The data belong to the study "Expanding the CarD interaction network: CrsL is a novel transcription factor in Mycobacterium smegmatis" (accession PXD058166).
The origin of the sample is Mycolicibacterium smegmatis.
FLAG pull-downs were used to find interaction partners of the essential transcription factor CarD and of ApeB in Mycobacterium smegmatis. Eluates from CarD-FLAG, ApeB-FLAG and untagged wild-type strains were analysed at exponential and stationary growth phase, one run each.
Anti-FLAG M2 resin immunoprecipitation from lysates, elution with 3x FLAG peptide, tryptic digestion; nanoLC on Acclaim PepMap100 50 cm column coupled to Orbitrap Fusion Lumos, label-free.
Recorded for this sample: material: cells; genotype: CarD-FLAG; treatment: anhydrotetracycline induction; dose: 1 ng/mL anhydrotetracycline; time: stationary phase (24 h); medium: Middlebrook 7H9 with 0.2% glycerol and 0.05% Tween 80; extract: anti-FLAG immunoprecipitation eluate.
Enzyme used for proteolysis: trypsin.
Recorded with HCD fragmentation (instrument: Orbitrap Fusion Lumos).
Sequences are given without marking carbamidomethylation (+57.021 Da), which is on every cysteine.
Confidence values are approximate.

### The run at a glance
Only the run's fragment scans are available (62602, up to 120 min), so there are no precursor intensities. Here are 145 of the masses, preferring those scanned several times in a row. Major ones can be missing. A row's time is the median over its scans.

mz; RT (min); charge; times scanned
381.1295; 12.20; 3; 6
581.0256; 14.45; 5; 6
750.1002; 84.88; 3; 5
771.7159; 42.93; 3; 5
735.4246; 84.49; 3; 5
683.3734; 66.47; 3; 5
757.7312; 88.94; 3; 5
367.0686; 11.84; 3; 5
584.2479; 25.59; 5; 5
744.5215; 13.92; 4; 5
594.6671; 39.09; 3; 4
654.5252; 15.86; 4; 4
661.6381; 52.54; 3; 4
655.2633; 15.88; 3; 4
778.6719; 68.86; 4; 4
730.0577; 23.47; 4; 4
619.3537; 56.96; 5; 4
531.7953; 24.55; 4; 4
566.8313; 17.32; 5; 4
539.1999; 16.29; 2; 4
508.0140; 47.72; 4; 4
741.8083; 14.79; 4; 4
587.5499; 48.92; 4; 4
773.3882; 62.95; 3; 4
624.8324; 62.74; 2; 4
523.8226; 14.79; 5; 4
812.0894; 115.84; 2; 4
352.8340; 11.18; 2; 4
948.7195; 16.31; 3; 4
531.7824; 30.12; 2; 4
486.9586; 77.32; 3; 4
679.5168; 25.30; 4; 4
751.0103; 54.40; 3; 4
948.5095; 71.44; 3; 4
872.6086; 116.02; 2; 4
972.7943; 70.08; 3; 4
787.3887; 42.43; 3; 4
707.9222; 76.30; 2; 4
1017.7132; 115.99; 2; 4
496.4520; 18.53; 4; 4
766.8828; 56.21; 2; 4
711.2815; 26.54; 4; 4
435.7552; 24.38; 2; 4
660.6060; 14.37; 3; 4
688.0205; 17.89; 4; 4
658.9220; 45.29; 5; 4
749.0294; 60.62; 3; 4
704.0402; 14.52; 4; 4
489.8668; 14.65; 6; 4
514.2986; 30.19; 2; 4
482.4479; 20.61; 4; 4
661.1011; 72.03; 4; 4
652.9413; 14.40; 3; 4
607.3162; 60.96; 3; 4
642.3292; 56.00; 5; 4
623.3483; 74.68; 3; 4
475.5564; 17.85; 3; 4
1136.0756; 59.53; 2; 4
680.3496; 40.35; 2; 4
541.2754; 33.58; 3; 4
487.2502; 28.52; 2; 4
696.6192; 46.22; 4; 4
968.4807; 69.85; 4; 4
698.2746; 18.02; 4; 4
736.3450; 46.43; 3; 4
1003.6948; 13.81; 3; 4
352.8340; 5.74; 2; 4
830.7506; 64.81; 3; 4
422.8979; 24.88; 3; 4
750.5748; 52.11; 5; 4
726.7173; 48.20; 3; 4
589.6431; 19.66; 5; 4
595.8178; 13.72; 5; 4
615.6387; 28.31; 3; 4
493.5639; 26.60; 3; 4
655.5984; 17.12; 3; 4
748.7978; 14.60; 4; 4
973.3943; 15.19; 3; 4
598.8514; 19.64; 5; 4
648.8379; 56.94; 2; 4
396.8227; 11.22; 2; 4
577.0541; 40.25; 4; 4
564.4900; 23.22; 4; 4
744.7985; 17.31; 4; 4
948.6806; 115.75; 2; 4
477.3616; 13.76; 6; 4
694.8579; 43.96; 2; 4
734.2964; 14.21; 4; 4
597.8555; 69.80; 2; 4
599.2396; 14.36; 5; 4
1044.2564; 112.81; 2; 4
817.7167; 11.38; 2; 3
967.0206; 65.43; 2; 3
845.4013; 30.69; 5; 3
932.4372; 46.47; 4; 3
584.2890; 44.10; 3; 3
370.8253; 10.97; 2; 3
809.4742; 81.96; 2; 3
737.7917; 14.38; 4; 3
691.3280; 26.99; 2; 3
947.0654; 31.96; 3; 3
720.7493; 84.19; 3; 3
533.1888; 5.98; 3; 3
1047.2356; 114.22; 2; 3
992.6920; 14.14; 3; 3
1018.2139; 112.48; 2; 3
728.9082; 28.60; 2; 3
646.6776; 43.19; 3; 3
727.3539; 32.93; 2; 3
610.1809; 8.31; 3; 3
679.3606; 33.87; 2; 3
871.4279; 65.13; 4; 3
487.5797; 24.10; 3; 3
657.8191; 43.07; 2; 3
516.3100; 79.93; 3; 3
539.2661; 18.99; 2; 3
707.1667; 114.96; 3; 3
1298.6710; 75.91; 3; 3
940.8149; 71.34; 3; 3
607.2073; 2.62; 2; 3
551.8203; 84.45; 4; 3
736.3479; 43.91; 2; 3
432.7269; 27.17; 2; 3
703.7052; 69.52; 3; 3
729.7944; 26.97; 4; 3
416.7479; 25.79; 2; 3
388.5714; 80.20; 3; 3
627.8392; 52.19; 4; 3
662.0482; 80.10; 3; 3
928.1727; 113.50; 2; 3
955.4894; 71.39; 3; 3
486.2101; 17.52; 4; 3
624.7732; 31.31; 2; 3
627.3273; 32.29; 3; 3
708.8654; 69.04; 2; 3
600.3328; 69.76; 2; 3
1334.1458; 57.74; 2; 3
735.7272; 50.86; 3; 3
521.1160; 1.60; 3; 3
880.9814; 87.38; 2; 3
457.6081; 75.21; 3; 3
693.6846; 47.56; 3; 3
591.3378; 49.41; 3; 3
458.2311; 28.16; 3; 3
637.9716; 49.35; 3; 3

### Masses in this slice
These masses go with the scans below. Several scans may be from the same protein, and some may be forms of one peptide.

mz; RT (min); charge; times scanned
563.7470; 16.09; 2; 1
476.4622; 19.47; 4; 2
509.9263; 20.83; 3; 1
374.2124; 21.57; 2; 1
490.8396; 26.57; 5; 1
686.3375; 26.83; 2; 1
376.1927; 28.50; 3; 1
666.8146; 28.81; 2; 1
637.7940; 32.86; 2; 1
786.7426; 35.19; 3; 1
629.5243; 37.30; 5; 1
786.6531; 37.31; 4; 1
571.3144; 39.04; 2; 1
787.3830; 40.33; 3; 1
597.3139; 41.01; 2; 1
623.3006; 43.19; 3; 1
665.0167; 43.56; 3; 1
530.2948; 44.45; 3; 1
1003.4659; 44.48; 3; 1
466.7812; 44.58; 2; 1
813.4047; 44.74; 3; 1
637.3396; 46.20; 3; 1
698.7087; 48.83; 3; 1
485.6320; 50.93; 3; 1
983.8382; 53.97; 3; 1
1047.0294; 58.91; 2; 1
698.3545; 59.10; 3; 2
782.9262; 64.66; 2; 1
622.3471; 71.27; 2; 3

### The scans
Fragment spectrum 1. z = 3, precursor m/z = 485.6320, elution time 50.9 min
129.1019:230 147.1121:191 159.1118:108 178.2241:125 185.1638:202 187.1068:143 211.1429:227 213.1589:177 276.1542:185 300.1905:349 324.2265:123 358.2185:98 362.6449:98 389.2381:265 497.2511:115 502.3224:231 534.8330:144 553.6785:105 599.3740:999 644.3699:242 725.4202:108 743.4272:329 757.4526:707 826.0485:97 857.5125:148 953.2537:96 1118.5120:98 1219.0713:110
Fragment assignments: y1 (147.1121) | y2 (276.1542) | y3 (389.2381) | y4 (502.3224) | y5 (599.3740) | y5^2 (300.1905) | y9^2 (534.8330) | b2 (187.1068) | b7 (743.4272) | y1-H2O (129.1019) | b7-H2O (725.4202) | a2 (159.1118) | LP internal (211.1429) | LLP internal (324.2265)
Hits:
1. VSTVKDLLPLLEK (prob. 99%)

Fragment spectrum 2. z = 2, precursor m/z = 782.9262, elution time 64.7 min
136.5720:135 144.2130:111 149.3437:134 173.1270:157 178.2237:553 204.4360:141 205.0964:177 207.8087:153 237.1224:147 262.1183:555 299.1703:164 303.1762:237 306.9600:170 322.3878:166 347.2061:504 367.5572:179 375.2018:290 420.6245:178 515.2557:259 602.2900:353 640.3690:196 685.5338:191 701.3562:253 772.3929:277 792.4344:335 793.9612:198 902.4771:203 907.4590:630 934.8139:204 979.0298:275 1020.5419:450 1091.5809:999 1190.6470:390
Fragment assignments: y7 (792.4344) | y8 (907.4590) | y9 (1020.5419) | y10 (1091.5809) | y11 (1190.6470) | b2 (205.0964) | b3 (262.1183) | b4 (375.2018) | a4 (347.2061)
Hits:
1. FGGLVALDSVNFGIR (prob. 99%)
Likely also present: EILANVPTPENAVLLAVSPDQR/3 at m/z 782.76, with y2 (303.1762) | y4 (515.2557) | y5 (602.2900) | b6 (640.3690) | y6 (701.3562) | y7 (772.3929)

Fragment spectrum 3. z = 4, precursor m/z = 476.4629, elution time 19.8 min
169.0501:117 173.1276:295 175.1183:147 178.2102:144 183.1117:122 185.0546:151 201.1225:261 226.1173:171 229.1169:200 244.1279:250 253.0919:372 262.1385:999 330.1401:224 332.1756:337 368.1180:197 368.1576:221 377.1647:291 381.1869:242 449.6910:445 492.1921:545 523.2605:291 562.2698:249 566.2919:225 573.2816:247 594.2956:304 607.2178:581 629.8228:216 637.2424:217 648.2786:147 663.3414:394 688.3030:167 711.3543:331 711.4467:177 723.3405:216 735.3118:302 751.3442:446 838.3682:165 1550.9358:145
Fragment assignments: nothing assigned
Hits: unidentified

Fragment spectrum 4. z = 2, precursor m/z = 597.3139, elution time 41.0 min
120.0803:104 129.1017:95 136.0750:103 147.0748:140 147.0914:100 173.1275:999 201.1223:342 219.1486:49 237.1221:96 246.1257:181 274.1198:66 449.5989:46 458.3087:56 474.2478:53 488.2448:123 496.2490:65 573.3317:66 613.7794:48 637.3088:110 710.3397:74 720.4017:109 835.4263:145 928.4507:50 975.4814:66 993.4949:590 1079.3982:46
Fragment assignments: y4 (458.3087) | y5 (573.3317) | y6 (720.4017) | y7 (835.4263) | y9 (993.4949) | b2 (201.1223) | y9-H2O (975.4814) | y9-H2O^2 (488.2448) | a2 (173.1275) | F immonium (120.0803)
Hits:
1. TVGTDFDAIVR (prob. 99%)

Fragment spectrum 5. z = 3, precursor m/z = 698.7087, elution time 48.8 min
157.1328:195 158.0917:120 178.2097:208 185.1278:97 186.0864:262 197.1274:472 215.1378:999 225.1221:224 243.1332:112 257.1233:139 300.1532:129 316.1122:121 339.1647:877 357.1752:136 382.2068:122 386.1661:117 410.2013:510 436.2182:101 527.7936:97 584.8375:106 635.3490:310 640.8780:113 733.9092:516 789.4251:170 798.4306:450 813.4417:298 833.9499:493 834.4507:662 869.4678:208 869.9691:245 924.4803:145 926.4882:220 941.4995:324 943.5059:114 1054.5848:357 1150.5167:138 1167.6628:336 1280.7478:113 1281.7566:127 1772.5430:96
Fragment assignments: y7 (813.4417) | y8 (941.4995) | y9 (1054.5848) | y9^2 (527.7936) | y10 (1167.6628) | y11 (1280.7478) | y11^2 (640.8780) | y13^2 (733.9092) | y14^2 (798.4306) | y15^2 (833.9499) | y16^2 (869.4678) | y17^2 (926.4882) | b2 (243.1332) | b3 (357.1752) | y8-NH3 (924.4803) | y14-H2O^2 (789.4251) | b2-H2O (225.1221) | b3-H2O (339.1647) | b4-H2O (410.2013) | a2 (215.1378) | NA-CO internal (158.0917) | NA internal (186.0864) | NAA internal (257.1233) | GEI internal (300.1532) | EGE internal (316.1122) | NAAE internal (386.1661) | y15^2 13C (834.4507) | y16^2 13C (869.9691) | y11 13C (1281.7566)
Hits:
1. EINAAEGEILLQTHDLTVK (prob. 99%)

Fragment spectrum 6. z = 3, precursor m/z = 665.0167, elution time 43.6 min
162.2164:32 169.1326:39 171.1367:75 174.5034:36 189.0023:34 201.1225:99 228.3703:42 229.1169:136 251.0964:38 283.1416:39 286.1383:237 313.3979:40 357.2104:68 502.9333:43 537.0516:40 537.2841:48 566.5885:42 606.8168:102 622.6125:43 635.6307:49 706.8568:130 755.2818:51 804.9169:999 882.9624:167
Fragment assignments: y10^2 (606.8168) | y12^2 (706.8568) | y14^2 (804.9169) | y16^2 (882.9624) | b2 (229.1169) | b3 (286.1383) | a2 (201.1225)
Hits:
1. DIGVPVAEPAENLDEIRR (prob. 90%)

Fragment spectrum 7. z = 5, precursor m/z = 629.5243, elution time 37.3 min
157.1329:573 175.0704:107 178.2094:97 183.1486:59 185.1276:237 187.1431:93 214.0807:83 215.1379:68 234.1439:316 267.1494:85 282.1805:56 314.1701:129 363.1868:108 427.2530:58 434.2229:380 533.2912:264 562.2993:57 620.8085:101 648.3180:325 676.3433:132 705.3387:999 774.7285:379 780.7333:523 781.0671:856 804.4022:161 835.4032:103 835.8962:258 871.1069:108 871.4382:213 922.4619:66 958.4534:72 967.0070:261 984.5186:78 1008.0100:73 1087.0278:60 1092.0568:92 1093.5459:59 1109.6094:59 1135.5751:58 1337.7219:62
Fragment assignments: y2 (234.1439) | y3 (363.1868) | y4 (434.2229) | y5 (533.2912) | y5^2 (267.1494) | y6 (648.3180) | y7 (705.3387) | y8 (804.4022) | y17^2 (835.4032) | b2 (185.1276) | b3 (314.1701) | b4 (427.2530) | b11 (1109.6094) | b13 (1337.7219) | b23^3 (780.7333) | b26^3 (871.1069) | a2 (157.1329) | b23^3 13C (781.0671) | b26^3 13C (871.4382)
Hits:
1. AIELAGLKPTDIDHVNAHATGTNVGDVAESK (prob. 90%)

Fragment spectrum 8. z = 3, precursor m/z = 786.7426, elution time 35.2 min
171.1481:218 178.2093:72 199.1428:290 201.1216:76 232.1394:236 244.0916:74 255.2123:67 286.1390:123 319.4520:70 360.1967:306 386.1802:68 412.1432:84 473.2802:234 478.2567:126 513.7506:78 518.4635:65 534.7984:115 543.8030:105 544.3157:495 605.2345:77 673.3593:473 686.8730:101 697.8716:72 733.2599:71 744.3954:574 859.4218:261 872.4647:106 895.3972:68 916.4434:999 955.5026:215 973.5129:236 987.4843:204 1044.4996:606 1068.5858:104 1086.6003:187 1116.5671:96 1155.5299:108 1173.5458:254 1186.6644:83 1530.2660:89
Fragment assignments: y2 (232.1394) | y3 (360.1967) | y4 (473.2802) | y5 (544.3157) | y6 (673.3593) | y7 (744.3954) | y8 (859.4218) | y9 (916.4434) | y10 (987.4843) | y11 (1044.4996) | y12 (1173.5458) | b2 (199.1428) | b8 (872.4647) | b9 (973.5129) | b10 (1086.6003) | b10^2 (543.8030) | y11-H2O^2 (513.7506) | y12-H2O (1155.5299) | b9-H2O (955.5026) | b9-H2O^2 (478.2567) | b10-H2O (1068.5858) | b10-H2O^2 (534.7984) | a2 (171.1481) | VT internal (201.1216) | AGD internal (244.0916) | VEG internal (286.1390)
Hits:
1. VVVTKDETTIVEGAGDAEAIQGR (prob. 99%)

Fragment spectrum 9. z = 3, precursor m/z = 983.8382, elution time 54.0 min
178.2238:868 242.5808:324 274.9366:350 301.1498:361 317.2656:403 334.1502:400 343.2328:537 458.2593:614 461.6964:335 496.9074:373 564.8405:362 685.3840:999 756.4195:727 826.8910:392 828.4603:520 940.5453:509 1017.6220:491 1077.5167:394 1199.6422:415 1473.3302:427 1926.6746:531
Fragment assignments: y3 (343.2328) | y4 (458.2593) | y7 (685.3840) | y8 (756.4195) | y10 (940.5453) | b3 (301.1498) | b17^2 (826.8910)
Hits:
1. VSNLPAGHGLNAATGEYEDLLAAGVADPVK (prob. 60%)
2. anything else (prob. 40%)

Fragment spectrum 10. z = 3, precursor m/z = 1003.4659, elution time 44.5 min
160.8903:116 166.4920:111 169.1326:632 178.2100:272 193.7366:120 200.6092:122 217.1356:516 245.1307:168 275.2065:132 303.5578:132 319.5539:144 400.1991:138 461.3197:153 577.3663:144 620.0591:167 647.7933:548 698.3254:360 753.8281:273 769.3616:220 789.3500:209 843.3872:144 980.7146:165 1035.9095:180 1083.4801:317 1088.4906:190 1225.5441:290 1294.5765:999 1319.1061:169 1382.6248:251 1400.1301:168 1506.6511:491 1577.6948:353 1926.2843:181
Fragment assignments: y6 (698.3254) | y7 (769.3616) | y10 (1083.4801) | y12 (1294.5765) | y12^2 (647.7933) | y14 (1506.6511) | y14^2 (753.8281) | y15 (1577.6948) | y15^2 (789.3500) | y23^2 (1225.5441) | y27^2 (1382.6248) | b2 (245.1307) | a2 (217.1356)
Hits:
1. LMGASVTSDGYHIVAPDPNGEQAGYAMTR (prob. 90%)

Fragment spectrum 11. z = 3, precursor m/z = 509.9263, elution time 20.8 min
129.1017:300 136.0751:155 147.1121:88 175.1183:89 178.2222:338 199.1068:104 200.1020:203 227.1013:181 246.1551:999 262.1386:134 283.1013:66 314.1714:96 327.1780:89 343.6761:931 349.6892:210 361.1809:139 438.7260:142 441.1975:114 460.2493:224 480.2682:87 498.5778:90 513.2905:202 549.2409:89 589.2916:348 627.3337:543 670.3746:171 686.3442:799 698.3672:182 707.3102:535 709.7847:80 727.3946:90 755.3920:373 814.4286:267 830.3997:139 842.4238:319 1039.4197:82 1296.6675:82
Fragment assignments: y1 (175.1183) | y2 (246.1551) | y3 (361.1809) | y4 (460.2493) | y5 (589.2916) | y6 (686.3442) | y6^2 (343.6761) | y8 (830.3997) | b4 (513.2905) | b5 (627.3337) | b5^2 (314.1714) | b6 (698.3672) | b6^2 (349.6892) | b7 (755.3920) | b8 (842.4238) | a6 (670.3746) | a7 (727.3946) | a8 (814.4286) | PE-CO internal (199.1068) | PE internal (227.1013) | PEVD internal (441.1975)
Hits:
1. RVWANAGSPEVDAR (prob. 99%)

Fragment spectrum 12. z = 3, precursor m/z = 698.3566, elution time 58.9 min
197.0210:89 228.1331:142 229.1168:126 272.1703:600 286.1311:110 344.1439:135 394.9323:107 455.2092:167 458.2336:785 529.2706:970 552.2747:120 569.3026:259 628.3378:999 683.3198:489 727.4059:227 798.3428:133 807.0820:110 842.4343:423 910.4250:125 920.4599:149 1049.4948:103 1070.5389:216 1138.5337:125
Fragment assignments: y2 (272.1703) | y4 (458.2336) | y5 (529.2706) | y6 (628.3378) | y7 (727.4059) | y8 (842.4343) | y10 (1070.5389) | b2 (228.1331) | b5 (569.3026) | b8 (910.4250) | b10 (1138.5337) | b5-NH3 (552.2747) | LD internal (229.1168) | DLD internal (344.1439) | LDPE internal (455.2092) | PEIDLD internal (683.3198)
Hits:
1. NLNNLDPEIDLDVVAGEPR (prob. 99%)

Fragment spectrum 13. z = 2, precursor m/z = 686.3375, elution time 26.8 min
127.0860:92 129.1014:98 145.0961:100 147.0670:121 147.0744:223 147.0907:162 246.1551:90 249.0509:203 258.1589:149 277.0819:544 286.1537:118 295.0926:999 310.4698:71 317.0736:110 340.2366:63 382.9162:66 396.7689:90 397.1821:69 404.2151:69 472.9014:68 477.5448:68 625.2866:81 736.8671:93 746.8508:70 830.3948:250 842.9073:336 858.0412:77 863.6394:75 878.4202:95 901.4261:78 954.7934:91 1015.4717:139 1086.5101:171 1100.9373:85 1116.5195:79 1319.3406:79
Fragment assignments: y2 (246.1551) | y8 (830.3948) | y9 (901.4261) | y10 (1015.4717) | y11 (1086.5101) | b2 (286.1537) | a2 (258.1589)
Hits:
1. VWANAGSPEVDAR (prob. 90%)

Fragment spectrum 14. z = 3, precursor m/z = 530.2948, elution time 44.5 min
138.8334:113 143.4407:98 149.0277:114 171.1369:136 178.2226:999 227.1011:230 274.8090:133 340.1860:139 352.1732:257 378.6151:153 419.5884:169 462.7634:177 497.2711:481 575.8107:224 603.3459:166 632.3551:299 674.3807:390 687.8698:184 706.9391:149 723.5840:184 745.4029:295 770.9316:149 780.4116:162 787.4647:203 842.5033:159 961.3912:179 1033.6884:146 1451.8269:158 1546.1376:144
Fragment assignments: y5 (603.3459) | y6 (674.3807) | y7 (787.4647) | y8^2 (462.7634) | y10^2 (575.8107) | y11^2 (632.3551) | y13^2 (745.4029) | y13^3 (497.2711) | y12-H2O^2 (687.8698) | PEL internal (340.1860)
Hits:
1. VPELPEHIASELVR (prob. 99%)

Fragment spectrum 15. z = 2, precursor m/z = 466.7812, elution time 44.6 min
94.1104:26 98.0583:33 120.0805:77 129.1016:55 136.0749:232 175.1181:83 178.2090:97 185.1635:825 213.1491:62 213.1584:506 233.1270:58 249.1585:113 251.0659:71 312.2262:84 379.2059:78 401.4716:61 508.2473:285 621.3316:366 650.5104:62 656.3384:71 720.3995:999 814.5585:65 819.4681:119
Fragment assignments: y1 (175.1181) | y3 (379.2059) | y4 (508.2473) | y5 (621.3316) | y6 (720.3995) | y7 (819.4681) | b2 (213.1584) | b3 (312.2262) | a2 (185.1635) | F immonium (120.0805)
Hits:
1. IVVLEFGR (prob. 99%)

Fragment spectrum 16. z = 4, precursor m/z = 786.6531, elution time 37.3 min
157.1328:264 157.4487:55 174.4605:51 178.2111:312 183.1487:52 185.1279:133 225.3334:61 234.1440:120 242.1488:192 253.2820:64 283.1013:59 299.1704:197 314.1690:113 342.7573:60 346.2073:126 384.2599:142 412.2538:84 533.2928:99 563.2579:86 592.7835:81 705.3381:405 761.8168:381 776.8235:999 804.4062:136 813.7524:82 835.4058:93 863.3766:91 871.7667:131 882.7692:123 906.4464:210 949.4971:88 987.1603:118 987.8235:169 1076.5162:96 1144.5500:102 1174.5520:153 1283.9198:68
Same neutral mass as scan 7, at another charge and at about the same time. Recurring here: scan 7's b2, b3, y2, y5, y7, y8 and y17^2.
Fragment assignments: y2 (234.1440) | y5 (533.2928) | y7 (705.3381) | y8 (804.4062) | y11 (1076.5162) | y17^2 (835.4058) | y23^2 (1174.5520) | y26^3 (882.7692) | y27^3 (906.4464) | y29^3 (987.1603) | b2 (185.1279) | b3 (314.1690) | b24^3 (813.7524) | a2 (157.1328) | LAG internal (242.1488)
Hits:
1. AIELAGLKPTDIDHVNAHATGTNVGDVAESK (prob. 90%)

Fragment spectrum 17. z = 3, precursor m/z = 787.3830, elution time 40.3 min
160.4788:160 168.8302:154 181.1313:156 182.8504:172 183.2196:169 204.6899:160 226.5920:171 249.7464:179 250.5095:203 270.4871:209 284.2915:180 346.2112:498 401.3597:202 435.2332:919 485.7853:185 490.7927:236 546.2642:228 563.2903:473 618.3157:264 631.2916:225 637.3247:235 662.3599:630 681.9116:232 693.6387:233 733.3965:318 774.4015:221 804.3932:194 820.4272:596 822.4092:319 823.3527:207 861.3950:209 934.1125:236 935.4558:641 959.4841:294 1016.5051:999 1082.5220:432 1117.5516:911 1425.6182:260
Fragment assignments: y3 (435.2332) | y4 (563.2903) | y5 (662.3599) | y6 (733.3965) | y7 (820.4272) | y8 (935.4558) | y9 (1082.5220) | b6 (637.3247) | b8 (822.4092) | y4-NH3 (546.2642) | b8-H2O (804.3932) | b12-NH3^2 (631.2916)
Hits:
1. LHEGTVGQLNNDFDSAVQPYR (prob. 99%)

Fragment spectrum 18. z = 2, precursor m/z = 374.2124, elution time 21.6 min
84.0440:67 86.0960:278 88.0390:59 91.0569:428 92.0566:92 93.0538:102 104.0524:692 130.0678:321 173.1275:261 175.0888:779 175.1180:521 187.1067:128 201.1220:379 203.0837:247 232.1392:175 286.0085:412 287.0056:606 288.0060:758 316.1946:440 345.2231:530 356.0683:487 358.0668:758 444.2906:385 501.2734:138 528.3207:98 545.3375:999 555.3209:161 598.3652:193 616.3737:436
Fragment assignments: y1 (175.1180) | y2 (232.1392) | y3 (345.2231) | y4 (444.2906) | y5 (545.3375) | y6 (616.3737) | b2 (203.0837) | y6-H2O (598.3652) | a2 (175.0888) | TV-CO internal (173.1275) | TV internal (201.1220) | L/I immonium (86.0960) | M immonium (104.0524)
Hits:
1. MATVLGR (prob. 99%)

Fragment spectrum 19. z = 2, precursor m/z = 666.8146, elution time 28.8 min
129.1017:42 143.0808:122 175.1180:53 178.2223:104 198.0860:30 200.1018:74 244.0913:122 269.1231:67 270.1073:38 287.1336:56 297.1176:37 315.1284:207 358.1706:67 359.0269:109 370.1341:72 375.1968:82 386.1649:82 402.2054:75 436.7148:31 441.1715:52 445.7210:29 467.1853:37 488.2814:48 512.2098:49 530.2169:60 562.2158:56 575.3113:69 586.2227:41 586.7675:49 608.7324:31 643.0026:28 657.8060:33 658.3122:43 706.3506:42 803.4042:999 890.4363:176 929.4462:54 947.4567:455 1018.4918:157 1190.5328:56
Fragment assignments: y1 (175.1180) | y3 (375.1968) | y4 (488.2814) | y5 (575.3113) | y6 (706.3506) | y7 (803.4042) | y7^2 (402.2054) | y8 (890.4363) | y8^2 (445.7210) | y9 (947.4567) | y10 (1018.4918) | y12 (1190.5328) | b2 (143.0808) | b3 (200.1018) | b4 (315.1284) | b5 (386.1649) | b7 (530.2169) | y2-NH3 (287.1336) | y3-NH3 (358.1706) | y8-H2O^2 (436.7148) | y9-H2O (929.4462) | y12-H2O^2 (586.7675) | b4-H2O (297.1176) | b7-H2O (512.2098) | prec-H2O^2 (657.8060) | AGD internal (244.0913) | prec-H2O^2 13C (658.3122)
Hits:
1. AAGDAGSPMSLAER (prob. 99%)

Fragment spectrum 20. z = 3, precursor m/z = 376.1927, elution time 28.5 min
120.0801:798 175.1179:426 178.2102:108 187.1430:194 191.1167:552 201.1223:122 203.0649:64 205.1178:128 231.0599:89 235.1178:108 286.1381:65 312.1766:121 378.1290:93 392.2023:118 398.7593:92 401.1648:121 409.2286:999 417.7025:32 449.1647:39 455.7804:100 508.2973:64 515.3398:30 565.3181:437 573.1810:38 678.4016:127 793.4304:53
Fragment assignments: y1 (175.1179) | y2 (312.1766) | y3 (409.2286) | y3^2 (205.1178) | y4 (508.2973) | y5 (565.3181) | y6 (678.4016) | y7 (793.4304) | b4 (449.1647) | y3-NH3 (392.2023) | a2 (191.1167) | DD-CO internal (203.0649) | DD internal (231.0599) | PH internal (235.1178) | DLG internal (286.1381) | FDD internal (378.1290) | DDLG internal (401.1648) | F immonium (120.0801)
Hits:
1. AFDDLGVPHR (prob. 99%)

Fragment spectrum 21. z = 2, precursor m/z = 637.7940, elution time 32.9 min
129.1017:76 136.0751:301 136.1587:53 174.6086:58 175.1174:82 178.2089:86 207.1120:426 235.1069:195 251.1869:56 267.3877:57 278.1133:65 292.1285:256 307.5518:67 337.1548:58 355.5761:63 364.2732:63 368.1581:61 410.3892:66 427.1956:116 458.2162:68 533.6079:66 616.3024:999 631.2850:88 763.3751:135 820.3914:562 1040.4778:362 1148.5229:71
Fragment assignments: y1 (175.1174) | y6 (616.3024) | y7 (763.3751) | y8 (820.3914) | y10 (1040.4778) | b2 (235.1069) | b3 (292.1285) | a2 (207.1120) | GYG internal (278.1133) | YGF internal (368.1581) | Y immonium (136.0751)
Hits:
1. AYGYGFPSAGER (prob. 99%)

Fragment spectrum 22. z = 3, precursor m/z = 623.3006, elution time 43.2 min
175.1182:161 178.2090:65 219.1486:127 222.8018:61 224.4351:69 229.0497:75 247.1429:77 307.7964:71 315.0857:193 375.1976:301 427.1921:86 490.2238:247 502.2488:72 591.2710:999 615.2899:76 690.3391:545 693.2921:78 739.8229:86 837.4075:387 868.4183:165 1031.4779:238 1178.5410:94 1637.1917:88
Fragment assignments: y1 (175.1182) | y3 (375.1976) | y4 (490.2238) | y5 (591.2710) | y6 (690.3391) | y7 (837.4075) | b8 (868.4183) | b9 (1031.4779) | b10 (1178.5410) | FV-CO internal (219.1486) | FV internal (247.1429)
Hits:
1. FDKGYISGYFVTDAER (prob. 90%)

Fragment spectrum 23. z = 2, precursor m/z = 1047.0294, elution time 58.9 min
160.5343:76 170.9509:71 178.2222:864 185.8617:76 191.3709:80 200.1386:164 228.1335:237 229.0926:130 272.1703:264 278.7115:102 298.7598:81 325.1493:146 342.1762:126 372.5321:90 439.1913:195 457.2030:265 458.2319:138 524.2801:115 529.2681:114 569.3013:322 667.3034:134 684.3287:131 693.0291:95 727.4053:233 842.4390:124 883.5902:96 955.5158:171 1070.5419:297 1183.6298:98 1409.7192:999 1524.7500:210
The same neutral mass as scan 12, in a different charge state and at about the same time. Recurring here: scan 12's b2, b5, y2, y4, y5, y7, y8 and y10.
Fragment assignments: y2 (272.1703) | y4 (458.2319) | y5 (529.2681) | y7 (727.4053) | y8 (842.4390) | y9 (955.5158) | y10 (1070.5419) | y11 (1183.6298) | y13 (1409.7192) | y14 (1524.7500) | b2 (228.1335) | b3 (342.1762) | b5 (569.3013) | b6 (684.3287) | b3-NH3 (325.1493) | b4-NH3 (439.1913) | b6-NH3 (667.3034) | a2 (200.1386) | NN internal (229.0926) | NNLD internal (457.2030)
Hits:
1. NLNNLDPEIDLDVVAGEPR (prob. 99%)

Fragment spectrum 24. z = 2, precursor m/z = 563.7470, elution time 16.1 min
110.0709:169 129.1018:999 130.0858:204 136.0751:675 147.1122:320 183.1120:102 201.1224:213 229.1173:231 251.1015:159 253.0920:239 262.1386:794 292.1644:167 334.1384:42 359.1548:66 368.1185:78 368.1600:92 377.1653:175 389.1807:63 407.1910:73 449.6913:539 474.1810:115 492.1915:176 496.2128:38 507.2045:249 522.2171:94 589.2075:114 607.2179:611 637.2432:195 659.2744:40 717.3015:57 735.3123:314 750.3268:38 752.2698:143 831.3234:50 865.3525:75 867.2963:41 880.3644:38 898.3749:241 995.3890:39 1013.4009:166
Fragment assignments: y1 (147.1122) | y2 (262.1386) | y3 (377.1653) | b7 (750.3268) | b8 (865.3525) | y1-H2O (129.1018) | y1-NH3 (130.0858) | y3-H2O (359.1548) | Y immonium (136.0751)
Hits:
1. YGIDTAEDDK (prob. 35%)
2. anything else (prob. 65%)

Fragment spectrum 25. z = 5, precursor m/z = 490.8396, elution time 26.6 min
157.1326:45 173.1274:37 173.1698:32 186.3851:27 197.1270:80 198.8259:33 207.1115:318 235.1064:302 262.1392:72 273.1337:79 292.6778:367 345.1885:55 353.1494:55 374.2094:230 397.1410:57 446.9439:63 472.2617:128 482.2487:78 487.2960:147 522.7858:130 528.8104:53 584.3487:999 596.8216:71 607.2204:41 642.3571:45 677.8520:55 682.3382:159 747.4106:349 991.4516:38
Fragment assignments: nothing assigned
Hits: unidentified

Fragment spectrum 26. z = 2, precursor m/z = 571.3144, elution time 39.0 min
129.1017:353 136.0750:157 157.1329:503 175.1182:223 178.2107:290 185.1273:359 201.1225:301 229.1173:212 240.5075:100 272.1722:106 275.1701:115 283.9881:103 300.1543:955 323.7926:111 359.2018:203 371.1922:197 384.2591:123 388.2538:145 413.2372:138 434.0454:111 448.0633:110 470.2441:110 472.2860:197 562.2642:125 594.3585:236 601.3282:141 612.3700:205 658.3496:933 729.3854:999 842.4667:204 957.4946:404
Fragment assignments: y1 (175.1182) | y7 (729.3854) | y8 (842.4667) | y9 (957.4946) | b2 (185.1273) | b3 (300.1543) | b4 (413.2372) | y9-H2O^2 (470.2441) | a2 (157.1329) | TV internal (201.1225) | LD internal (229.1173)
Hits:
1. ALDLDPATVAR (prob. 90%)

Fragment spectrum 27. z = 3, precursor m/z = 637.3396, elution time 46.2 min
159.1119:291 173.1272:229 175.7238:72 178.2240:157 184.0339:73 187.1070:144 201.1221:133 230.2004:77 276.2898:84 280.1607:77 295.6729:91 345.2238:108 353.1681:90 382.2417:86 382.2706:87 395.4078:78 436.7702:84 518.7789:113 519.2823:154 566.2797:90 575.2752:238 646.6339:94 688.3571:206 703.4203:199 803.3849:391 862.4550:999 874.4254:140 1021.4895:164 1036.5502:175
Fragment assignments: y3 (345.2238) | y5 (575.2752) | y6 (688.3571) | y7 (803.3849) | y8 (874.4254) | y9 (1021.4895) | y16^2 (862.4550) | b2 (187.1070) | b6-H2O^2 (295.6729) | a2 (159.1119)
Hits:
1. SVPARPAPLFADIDDVAR (prob. 90%)

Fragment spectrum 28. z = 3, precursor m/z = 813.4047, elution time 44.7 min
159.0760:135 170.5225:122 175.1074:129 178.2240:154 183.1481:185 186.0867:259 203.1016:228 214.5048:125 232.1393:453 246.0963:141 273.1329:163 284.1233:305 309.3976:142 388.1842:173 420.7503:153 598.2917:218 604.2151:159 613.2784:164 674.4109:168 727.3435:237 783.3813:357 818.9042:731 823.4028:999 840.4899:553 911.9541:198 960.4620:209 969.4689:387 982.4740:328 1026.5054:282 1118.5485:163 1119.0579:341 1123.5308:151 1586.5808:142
Fragment assignments: y2 (232.1393) | y6 (598.2917) | y8 (823.4028) | y9 (960.4620) | y10 (1123.5308) | y14^2 (783.3813) | y15^2 (818.9042) | y17^2 (911.9541) | y21^2 (1118.5485) | b2 (203.1016) | b4 (388.1842) | a2 (175.1074) | TG internal (159.0760) | GQ internal (186.0867) | y21^2 13C (1119.0579)
Hits:
1. TTGQLDSVAIESLYHPQPGPDGR (prob. 99%)

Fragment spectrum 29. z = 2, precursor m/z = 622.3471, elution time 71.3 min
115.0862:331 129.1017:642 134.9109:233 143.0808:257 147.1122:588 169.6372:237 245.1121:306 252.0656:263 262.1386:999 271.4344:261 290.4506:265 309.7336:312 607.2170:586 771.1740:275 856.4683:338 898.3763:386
Fragment assignments: nothing assigned
Hits: no reliable match

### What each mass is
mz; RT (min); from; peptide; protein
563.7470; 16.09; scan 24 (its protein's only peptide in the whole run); YGIDTAEDDK (only a guess); eccB3, if the peptide is right (rests on one peptide)
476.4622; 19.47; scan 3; no label; -
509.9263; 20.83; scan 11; RVWANAGSPEVDAR; 3-oxoacyl-[acyl-carrier-protein] synthase 2 (A0R0B5)
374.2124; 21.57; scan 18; MATVLGR; 3-oxoacyl-[acyl-carrier-protein] synthase 2 (A0R0B5)
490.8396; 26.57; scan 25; no label; -
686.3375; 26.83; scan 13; VWANAGSPEVDAR; 3-oxoacyl-[acyl-carrier-protein] synthase 2 (A0R0B5)
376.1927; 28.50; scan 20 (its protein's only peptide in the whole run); AFDDLGVPHR; DoxX-like family protein (I7GAL3) (rests on one peptide)
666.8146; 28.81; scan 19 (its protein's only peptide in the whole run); AAGDAGSPMSLAER; mfs (rests on one peptide)
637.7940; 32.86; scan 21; AYGYGFPSAGER; Luciferase-like protein (I7GFN4)
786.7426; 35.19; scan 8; VVVTKDETTIVEGAGDAEAIQGR; groEL2
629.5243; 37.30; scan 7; AIELAGLKPTDIDHVNAHATGTNVGDVAESK; 3-oxoacyl-[acyl-carrier-protein] synthase 2 (A0R0B5)
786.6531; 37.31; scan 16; AIELAGLKPTDIDHVNAHATGTNVGDVAESK; 3-oxoacyl-[acyl-carrier-protein] synthase 2 (A0R0B5)
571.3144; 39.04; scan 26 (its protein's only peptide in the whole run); ALDLDPATVAR; AsnC-family transcriptional regulator (I7G381) (rests on one peptide)
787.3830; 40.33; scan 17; LHEGTVGQLNNDFDSAVQPYR; Conserved membrane protein (I7G2Q1)
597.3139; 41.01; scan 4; TVGTDFDAIVR; Luciferase-like protein (I7GFN4)
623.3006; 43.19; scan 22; FDKGYISGYFVTDAER; groEL2
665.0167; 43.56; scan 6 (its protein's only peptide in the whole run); DIGVPVAEPAENLDEIRR; SAM-dependent methyltransferase (I7G5V2) (rests on one peptide)
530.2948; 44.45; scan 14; VPELPEHIASELVR; ATPase associated with various cellular activities (A0R114)
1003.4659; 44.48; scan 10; LMGASVTSDGYHIVAPDPNGEQAGYAMTR; 3-oxoacyl-[acyl-carrier-protein] synthase 2 (A0R0B5)
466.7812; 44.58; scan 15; IVVLEFGR; Branched-chain amino acid ABC transporter (LivG) (I7FDP2)
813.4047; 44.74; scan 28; TTGQLDSVAIESLYHPQPGPDGR; Conserved membrane protein (I7G2Q1)
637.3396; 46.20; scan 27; SVPARPAPLFADIDDVAR; ATPase associated with various cellular activities (A0R114)
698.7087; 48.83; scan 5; EINAAEGEILLQTHDLTVK; Branched-chain amino acid ABC transporter (LivG) (I7FDP2)
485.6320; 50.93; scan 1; VSTVKDLLPLLEK; groEL2
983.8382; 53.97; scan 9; VSNLPAGHGLNAATGEYEDLLAAGVADPVK (uncertain); groEL2, if the peptide is right
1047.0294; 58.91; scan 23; NLNNLDPEIDLDVVAGEPR; 3-oxoacyl-[acyl-carrier-protein] synthase 2 (A0R0B5)
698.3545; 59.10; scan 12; NLNNLDPEIDLDVVAGEPR; 3-oxoacyl-[acyl-carrier-protein] synthase 2 (A0R0B5)
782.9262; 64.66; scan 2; FGGLVALDSVNFGIR; Branched-chain amino acid ABC transporter (LivG) (I7FDP2)
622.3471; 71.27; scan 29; no label; -

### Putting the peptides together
- Scans 1, 8 and 22: 3 peptides of Chaperonin GroEL 2 (groEL2, A0QQU5). These scans cover residues 193-208, 225-237 and 321-343 of its 541 residues. Scan 9 may belong here too.
- Scans 2, 5 and 15: 3 peptides of Branched-chain amino acid ABC transporter (LivG) (MSMEI_3167, I7FDP2). These scans cover residues 21-54 and 248-255 of its 284 residues.
- Scans 4 and 21: 2 peptides of Luciferase-like protein (MSMEI_5564, I7GFN4). These scans cover residues 124-135 and 224-234 of its 330 residues.
- Scans 7, 10, 11, 12, 13, 16, 18 and 23: 6 peptides of 3-oxoacyl-[acyl-carrier-protein] synthase 2 (MSMEG_4328, A0R0B5). These scans cover residues 85-105, 265-324 and 373-391 of its 417 residues.
- Scans 14 and 27: 2 peptides of ATPase associated with various cellular activities (MSMEG_4583, A0R114). These scans cover residues 2-19 and 222-235 of its 298 residues.
- Scans 17 and 28: 2 peptides of Conserved membrane protein (MSMEI_0228, I7G2Q1). These scans cover residues 117-137 and 147-169 of its 231 residues.